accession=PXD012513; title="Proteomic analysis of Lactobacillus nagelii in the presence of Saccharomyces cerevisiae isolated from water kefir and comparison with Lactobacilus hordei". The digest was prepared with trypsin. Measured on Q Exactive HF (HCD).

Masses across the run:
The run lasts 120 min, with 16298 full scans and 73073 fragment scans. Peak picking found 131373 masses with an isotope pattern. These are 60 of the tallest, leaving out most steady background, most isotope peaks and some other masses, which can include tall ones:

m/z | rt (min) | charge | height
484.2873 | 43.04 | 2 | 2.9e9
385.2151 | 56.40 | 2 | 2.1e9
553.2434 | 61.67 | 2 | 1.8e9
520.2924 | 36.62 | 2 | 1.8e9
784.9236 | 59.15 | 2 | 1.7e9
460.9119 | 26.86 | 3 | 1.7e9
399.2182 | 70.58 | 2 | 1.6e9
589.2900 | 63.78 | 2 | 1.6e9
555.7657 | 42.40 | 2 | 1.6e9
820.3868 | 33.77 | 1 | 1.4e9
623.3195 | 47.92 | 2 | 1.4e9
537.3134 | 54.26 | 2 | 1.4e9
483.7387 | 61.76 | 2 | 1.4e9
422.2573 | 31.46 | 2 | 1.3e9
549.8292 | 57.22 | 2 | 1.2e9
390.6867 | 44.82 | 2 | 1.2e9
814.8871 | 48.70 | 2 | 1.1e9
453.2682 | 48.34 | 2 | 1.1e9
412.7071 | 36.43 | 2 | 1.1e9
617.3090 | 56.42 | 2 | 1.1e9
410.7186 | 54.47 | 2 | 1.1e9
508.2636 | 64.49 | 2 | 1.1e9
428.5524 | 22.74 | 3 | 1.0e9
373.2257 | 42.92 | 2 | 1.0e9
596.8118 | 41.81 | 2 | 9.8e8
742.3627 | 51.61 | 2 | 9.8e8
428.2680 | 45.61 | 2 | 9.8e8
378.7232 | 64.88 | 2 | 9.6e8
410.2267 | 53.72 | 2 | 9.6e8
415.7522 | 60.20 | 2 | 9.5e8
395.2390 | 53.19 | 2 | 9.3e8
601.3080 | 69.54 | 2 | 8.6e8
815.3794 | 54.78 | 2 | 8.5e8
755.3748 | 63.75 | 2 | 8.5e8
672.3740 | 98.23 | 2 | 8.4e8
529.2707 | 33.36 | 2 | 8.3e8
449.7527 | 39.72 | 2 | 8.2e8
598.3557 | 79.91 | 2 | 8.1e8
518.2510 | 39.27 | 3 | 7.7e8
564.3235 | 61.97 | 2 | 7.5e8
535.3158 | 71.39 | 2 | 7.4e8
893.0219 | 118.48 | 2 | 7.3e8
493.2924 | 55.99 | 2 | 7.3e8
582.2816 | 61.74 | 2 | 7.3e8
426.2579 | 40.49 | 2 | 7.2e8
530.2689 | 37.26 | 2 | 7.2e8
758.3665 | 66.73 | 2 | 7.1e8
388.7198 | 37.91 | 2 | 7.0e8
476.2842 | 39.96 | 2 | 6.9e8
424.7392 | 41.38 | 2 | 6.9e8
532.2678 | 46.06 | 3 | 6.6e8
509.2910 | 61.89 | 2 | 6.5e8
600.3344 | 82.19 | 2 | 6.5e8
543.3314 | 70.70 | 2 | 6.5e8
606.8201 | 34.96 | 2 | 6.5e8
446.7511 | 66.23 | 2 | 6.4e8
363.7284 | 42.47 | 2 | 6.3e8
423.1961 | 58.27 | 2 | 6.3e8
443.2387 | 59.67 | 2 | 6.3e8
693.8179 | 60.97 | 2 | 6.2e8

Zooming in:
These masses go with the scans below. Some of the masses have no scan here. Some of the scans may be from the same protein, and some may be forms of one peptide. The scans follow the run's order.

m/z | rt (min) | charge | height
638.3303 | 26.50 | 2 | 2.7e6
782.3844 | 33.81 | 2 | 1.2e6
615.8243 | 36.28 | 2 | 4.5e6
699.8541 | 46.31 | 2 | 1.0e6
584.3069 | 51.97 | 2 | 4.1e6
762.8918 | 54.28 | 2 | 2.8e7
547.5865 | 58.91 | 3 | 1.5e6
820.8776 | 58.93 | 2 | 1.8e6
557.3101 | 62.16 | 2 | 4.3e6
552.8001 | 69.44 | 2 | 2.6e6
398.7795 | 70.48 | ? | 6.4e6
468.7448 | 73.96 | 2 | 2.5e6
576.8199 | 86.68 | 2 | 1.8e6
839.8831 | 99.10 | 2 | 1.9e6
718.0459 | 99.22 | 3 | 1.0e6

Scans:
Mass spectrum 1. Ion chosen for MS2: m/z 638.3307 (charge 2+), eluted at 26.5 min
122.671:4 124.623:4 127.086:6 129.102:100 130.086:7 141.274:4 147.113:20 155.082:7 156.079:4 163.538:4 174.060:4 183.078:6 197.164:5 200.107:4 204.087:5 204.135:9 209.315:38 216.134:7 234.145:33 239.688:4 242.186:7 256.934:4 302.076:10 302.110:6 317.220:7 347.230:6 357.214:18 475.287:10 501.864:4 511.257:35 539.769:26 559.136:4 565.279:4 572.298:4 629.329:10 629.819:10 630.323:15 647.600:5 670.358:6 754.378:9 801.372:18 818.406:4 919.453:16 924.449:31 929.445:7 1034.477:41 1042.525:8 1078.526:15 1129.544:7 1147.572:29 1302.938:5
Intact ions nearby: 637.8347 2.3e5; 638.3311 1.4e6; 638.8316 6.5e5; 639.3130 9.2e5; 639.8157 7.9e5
Potential peptides: {"KLDTNNDQLSK": "99%"}
Matched peaks:
m/z 129.102: y1-H2O
m/z 130.086: y1-NH3
m/z 147.113: y1
m/z 216.134: y2-H2O
m/z 234.145: y2
m/z 242.186: b2
m/z 347.230: y3
m/z 357.214: b3
m/z 475.287: y4
m/z 565.279: b10^2
m/z 572.298: b5
m/z 629.329: prec-H2O^2
m/z 629.819: prec-NH3^2
m/z 801.372: b7
m/z 818.406: y7
m/z 919.453: y8
m/z 929.445: b8
m/z 1034.477: y9
m/z 1042.525: b9
m/z 1129.544: b10
m/z 1147.572: y10

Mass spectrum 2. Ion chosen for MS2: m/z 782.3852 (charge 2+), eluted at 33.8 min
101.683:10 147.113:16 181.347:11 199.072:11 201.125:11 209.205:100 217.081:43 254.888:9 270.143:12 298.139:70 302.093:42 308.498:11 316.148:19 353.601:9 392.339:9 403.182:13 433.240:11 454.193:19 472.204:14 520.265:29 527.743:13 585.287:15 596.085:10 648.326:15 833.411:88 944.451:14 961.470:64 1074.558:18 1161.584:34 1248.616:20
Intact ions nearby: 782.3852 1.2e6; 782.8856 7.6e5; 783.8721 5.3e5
Potential peptides: {"DTVSSLQGQQSSAQK": "99%"}
Matched peaks:
m/z 147.113: y1
m/z 199.072: b2-H2O
m/z 201.125: internal-TV
m/z 217.081: b2
m/z 298.139: b3-H2O
m/z 316.148: b3
m/z 403.182: b4
m/z 433.240: y4
m/z 472.204: b5-H2O
m/z 585.287: b6-H2O
m/z 648.326: y6
m/z 833.411: y8
m/z 944.451: y9-NH3
m/z 961.470: y9
m/z 1074.558: y10
m/z 1161.584: y11
m/z 1248.616: y12

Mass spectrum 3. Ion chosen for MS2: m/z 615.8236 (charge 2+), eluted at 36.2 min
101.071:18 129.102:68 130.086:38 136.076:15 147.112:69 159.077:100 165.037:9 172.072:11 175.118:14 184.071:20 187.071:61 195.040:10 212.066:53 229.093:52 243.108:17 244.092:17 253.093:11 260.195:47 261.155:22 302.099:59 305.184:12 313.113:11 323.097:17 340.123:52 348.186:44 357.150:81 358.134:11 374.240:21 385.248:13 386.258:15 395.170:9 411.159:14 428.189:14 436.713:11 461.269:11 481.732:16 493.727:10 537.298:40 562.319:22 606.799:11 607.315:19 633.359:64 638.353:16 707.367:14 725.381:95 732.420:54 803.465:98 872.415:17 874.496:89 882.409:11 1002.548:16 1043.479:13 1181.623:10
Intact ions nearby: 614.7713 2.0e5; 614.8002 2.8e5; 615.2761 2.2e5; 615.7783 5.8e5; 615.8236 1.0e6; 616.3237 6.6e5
Potential peptides: {"NNQAAVATLSNK": "99%"}
Matched peaks:
m/z 101.071: imm Q
m/z 129.102: y1-H2O
m/z 130.086: y1-NH3
m/z 147.112: y1
m/z 212.066: b2-NH3
m/z 229.093: b2
m/z 243.108: internal-NQ
m/z 261.155: y2
m/z 340.123: b3-NH3
m/z 348.186: y3
m/z 357.150: b3
m/z 411.159: b4-NH3
m/z 428.189: b4
m/z 461.269: y4
m/z 562.319: y5
m/z 607.315: prec-NH3^2
m/z 633.359: y6
m/z 732.420: y7
m/z 803.465: y8
m/z 874.496: y9
m/z 1002.548: y10
Probable co-eluting peptide: DAGNM[Oxidation]STYNLK (2+), giving b2 187.071, b3 244.092, y2 260.195, b4 358.134, y3 374.240, y4 537.298, y5 638.353, y6 725.381, y7 872.415, y9 1043.479

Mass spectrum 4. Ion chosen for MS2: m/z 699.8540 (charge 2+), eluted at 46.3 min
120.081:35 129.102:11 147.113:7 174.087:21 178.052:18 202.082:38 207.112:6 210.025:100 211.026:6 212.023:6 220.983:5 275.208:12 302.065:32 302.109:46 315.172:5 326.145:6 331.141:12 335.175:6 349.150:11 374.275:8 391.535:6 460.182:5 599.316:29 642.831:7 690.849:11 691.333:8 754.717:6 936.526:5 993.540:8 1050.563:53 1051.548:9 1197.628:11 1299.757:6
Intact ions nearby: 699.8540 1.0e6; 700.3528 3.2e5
Potential peptides: {"NSFGGTGFEQVKK": "99%"}
Matched peaks:
m/z 120.081: imm F
m/z 129.102: y1-H2O
m/z 147.113: y1
m/z 174.087: a2
m/z 202.082: b2
m/z 275.208: y2
m/z 331.141: b3-H2O
m/z 349.150: b3
m/z 374.275: y3
m/z 599.316: y11^2
m/z 642.831: y12^2
m/z 690.849: prec-H2O^2
m/z 691.333: prec-NH3^2
m/z 936.526: y8
m/z 993.540: y9
m/z 1050.563: y10
m/z 1197.628: y11

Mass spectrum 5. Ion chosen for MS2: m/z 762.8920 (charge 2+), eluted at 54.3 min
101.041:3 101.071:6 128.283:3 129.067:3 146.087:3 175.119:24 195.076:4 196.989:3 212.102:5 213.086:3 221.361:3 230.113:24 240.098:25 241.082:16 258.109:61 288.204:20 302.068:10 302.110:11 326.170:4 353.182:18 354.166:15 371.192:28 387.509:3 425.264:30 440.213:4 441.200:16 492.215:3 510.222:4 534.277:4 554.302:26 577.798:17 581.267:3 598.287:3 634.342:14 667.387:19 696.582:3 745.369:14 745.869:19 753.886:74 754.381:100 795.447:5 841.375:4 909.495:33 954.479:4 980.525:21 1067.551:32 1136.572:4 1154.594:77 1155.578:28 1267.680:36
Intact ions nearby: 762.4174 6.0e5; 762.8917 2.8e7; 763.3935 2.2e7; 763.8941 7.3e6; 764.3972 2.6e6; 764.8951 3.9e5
Potential peptides: unknown

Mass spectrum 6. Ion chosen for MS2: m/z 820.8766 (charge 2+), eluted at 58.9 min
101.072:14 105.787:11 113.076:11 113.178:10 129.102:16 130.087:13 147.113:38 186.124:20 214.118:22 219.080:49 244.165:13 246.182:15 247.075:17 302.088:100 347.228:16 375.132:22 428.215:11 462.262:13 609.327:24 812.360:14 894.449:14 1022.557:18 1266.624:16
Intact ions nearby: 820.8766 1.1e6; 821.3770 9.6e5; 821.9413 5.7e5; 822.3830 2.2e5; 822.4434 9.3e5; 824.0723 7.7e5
Potential peptides: {"DMQEDKEGVFDTVK": "99%"}
Matched peaks:
m/z 101.072: imm Q
m/z 129.102: y1-H2O
m/z 130.087: y1-NH3
m/z 147.113: y1
m/z 219.080: a2
m/z 246.182: y2
m/z 247.075: b2
m/z 347.228: y3
m/z 375.132: b3
m/z 462.262: y4
m/z 609.327: y5
m/z 812.360: prec-NH3^2
m/z 894.449: y8
m/z 1022.557: y9
m/z 1266.624: y11

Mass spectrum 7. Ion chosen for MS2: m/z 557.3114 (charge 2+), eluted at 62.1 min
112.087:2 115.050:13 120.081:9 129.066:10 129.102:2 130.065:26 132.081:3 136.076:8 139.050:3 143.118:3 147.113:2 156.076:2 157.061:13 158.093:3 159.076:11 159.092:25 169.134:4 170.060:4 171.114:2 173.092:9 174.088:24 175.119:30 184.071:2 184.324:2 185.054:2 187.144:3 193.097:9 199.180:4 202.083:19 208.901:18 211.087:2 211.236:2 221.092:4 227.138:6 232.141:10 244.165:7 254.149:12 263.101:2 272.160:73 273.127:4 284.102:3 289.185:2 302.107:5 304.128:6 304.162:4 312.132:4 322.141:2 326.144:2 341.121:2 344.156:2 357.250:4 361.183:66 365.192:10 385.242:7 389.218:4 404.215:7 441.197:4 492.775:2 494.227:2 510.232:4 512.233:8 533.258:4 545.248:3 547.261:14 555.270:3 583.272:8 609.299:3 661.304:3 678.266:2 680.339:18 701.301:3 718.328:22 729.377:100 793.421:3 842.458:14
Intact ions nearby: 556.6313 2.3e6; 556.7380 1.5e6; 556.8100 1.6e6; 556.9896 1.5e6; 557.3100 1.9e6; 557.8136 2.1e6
Potential peptides: {"TGIIPVEDAAK": "99%"}
Matched peaks:
m/z 129.102: y1-H2O
m/z 147.113: y1
m/z 159.076: b2
m/z 244.165: a3
m/z 254.149: b3-H2O
m/z 272.160: b3
m/z 289.185: y3
m/z 357.250: a4
m/z 365.192: y7^2
m/z 385.242: b4
m/z 404.215: y4
m/z 441.197: internal-PVED
m/z 512.233: internal-PVEDA
m/z 533.258: y5
m/z 583.272: internal-PVEDAA
m/z 729.377: y7
m/z 842.458: y8

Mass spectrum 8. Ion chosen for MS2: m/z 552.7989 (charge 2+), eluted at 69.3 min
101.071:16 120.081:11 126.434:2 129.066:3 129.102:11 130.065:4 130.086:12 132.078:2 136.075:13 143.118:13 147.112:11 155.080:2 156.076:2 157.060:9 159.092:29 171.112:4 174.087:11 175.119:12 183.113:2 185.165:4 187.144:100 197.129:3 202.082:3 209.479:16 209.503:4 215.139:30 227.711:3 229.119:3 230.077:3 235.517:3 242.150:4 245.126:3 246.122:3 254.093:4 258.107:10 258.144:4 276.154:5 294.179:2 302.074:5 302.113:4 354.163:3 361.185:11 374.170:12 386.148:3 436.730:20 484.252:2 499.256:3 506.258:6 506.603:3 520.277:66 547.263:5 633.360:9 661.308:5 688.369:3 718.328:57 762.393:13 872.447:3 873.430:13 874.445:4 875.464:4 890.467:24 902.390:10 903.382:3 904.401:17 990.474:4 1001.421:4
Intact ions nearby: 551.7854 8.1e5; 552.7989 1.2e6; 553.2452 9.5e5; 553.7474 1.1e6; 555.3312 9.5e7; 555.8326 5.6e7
Potential peptides: {"TLQEIPFEK": "99%"}
Matched peaks:
m/z 101.071: imm Q
m/z 120.081: imm F
m/z 129.102: y1-H2O
m/z 130.086: y1-NH3
m/z 147.112: y1
m/z 187.144: a2
m/z 197.129: b2-H2O
m/z 215.139: b2
m/z 242.150: internal-LQ
m/z 245.126: internal-PF
m/z 258.107: internal-QE
m/z 258.144: y2-H2O
m/z 276.154: y2
m/z 374.170: internal-PFE
m/z 436.730: y7-H2O^2
m/z 520.277: y4
m/z 633.360: y5
m/z 762.393: y6
m/z 872.447: y7-H2O
m/z 873.430: y7-NH3
m/z 890.467: y7

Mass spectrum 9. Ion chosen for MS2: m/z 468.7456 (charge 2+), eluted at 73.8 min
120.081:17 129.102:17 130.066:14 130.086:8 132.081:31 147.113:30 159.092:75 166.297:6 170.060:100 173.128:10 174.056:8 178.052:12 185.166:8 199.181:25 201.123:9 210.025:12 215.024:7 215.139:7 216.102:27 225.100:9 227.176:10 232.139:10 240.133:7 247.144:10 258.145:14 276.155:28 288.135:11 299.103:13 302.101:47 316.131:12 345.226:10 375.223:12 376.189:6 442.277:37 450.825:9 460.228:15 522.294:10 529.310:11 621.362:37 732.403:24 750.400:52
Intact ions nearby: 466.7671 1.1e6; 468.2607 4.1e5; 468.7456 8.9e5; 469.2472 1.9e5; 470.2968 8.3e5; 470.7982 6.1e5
Potential peptides: unknown

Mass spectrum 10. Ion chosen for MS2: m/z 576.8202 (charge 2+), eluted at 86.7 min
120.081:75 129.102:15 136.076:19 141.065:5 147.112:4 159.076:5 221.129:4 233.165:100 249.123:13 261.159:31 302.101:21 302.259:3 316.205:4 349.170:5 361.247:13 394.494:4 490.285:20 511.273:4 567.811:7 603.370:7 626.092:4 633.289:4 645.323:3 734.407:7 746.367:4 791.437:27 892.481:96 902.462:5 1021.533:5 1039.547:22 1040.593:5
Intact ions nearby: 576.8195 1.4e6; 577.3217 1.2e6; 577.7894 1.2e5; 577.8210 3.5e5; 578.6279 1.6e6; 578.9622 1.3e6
Potential peptides: {"IFTGMIETLK": "99%"}
Matched peaks:
m/z 120.081: imm F
m/z 129.102: y1-H2O
m/z 141.065: internal-TG-H2O
m/z 147.112: y1
m/z 159.076: internal-TG
m/z 221.129: internal-FT-CO
m/z 233.165: a2
m/z 249.123: internal-FT
m/z 261.159: b2
m/z 361.247: y3
m/z 490.285: y4
m/z 511.273: y9-H2O^2
m/z 567.811: prec-H2O^2
m/z 603.370: y5
m/z 734.407: y6
m/z 791.437: y7
m/z 892.481: y8
m/z 1021.533: y9-H2O
m/z 1039.547: y9

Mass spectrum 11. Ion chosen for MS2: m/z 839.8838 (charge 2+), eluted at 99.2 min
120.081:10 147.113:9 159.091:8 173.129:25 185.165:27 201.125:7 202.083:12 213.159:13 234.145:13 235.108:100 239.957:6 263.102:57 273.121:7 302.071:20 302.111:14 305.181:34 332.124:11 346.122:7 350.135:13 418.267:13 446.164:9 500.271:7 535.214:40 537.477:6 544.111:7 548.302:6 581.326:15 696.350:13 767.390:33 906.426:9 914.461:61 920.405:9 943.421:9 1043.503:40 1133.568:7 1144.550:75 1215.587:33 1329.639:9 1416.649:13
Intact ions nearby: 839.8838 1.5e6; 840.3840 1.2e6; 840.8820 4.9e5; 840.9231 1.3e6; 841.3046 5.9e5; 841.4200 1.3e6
Potential peptides: {"DFSNATEFADYLASK": "99%"}
Matched peaks:
m/z 120.081: imm F
m/z 147.113: y1
m/z 202.083: internal-SN
m/z 234.145: y2
m/z 235.108: a2
m/z 263.102: b2
m/z 273.121: internal-SNA
m/z 305.181: y3
m/z 332.124: b3-H2O
m/z 350.135: b3
m/z 418.267: y4
m/z 446.164: b4-H2O
m/z 535.214: b5
m/z 581.326: y5
m/z 696.350: y6
m/z 767.390: y7
m/z 914.461: y8
m/z 1043.503: y9
m/z 1144.550: y10
m/z 1215.587: y11
m/z 1329.639: y12
m/z 1416.649: y13

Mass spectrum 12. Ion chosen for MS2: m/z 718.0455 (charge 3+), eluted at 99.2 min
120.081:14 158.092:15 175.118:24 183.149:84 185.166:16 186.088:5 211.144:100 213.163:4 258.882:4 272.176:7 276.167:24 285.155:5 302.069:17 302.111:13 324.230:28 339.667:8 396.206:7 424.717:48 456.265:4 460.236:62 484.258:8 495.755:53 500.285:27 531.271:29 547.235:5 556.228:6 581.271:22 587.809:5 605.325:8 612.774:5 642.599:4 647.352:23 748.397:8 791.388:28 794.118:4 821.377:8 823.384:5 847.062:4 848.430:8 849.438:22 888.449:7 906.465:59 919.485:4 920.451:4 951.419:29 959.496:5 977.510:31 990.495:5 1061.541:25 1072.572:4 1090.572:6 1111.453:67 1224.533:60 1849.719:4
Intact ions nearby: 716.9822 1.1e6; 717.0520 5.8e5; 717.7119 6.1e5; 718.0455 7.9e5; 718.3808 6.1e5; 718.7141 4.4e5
Potential peptides: {"HTDINPLGAAALAGTTFPIDR via the M+1 peak": "99%"}
Matched peaks:
m/z 120.081: imm F
m/z 158.092: y1-NH3
m/z 175.118: y1
m/z 183.149: internal-PL-CO
m/z 211.144: internal-PL
m/z 339.667: b6^2
m/z 396.206: b7^2
m/z 424.717: b8^2
m/z 460.236: b9^2
m/z 495.755: b10^2
m/z 500.285: y4
m/z 531.271: b11^2
m/z 581.271: b5
m/z 587.809: b12^2
m/z 647.352: y5
m/z 748.397: y6
m/z 848.430: b8
m/z 849.438: y7
m/z 888.449: y8-H2O
m/z 906.465: y8
m/z 959.496: y9-H2O
m/z 977.510: y9
m/z 990.495: b10
m/z 1061.541: b11
m/z 1072.572: y10-H2O
m/z 1090.572: y10

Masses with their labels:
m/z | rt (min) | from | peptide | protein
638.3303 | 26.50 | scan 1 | KLDTNNDQLSK | 3D domain-containing protein (A0A3S6QMV2)
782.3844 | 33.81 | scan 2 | DTVSSLQGQQSSAQK | 3D domain-containing protein (A0A3S6QMV2)
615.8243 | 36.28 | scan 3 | NNQAAVATLSNK | 3D domain-containing protein (A0A3S6QMV2)
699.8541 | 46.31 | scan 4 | NSFGGTGFEQVKK | argH
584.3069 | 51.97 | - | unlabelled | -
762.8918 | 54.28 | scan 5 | unlabelled | -
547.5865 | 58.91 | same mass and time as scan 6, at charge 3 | DMQEDKEGVFDTVK | argH
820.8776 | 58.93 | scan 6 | DMQEDKEGVFDTVK | argH
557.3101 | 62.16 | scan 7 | TGIIPVEDAAK | argH
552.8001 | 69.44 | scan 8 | TLQEIPFEK | argH
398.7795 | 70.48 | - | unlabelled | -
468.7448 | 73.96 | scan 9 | unlabelled | -
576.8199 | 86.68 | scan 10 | IFTGMIETLK | argH
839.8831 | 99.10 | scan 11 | DFSNATEFADYLASK | argH
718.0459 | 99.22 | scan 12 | HTDINPLGAAALAGTTFPIDR via the M+1 peak | argH

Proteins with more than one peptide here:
- Scans 1, 2 and 3: 3 peptides of 3D domain-containing protein (BSQ49_03195, A0A3S6QMV2, Liquorilactobacillus hordei). These scans cover residues 28-53 and 198-209 of its 383 residues.
- Scans 4, 6, 7, 8, 10, 11 and 12: 7 peptides of Argininosuccinate lyase (argH, A0A3Q8CCD7, Liquorilactobacillus hordei). These scans cover residues 50-60, 191-211, 322-335, 343-352, 365-379, 403-411 and 437-449 of its 462 residues.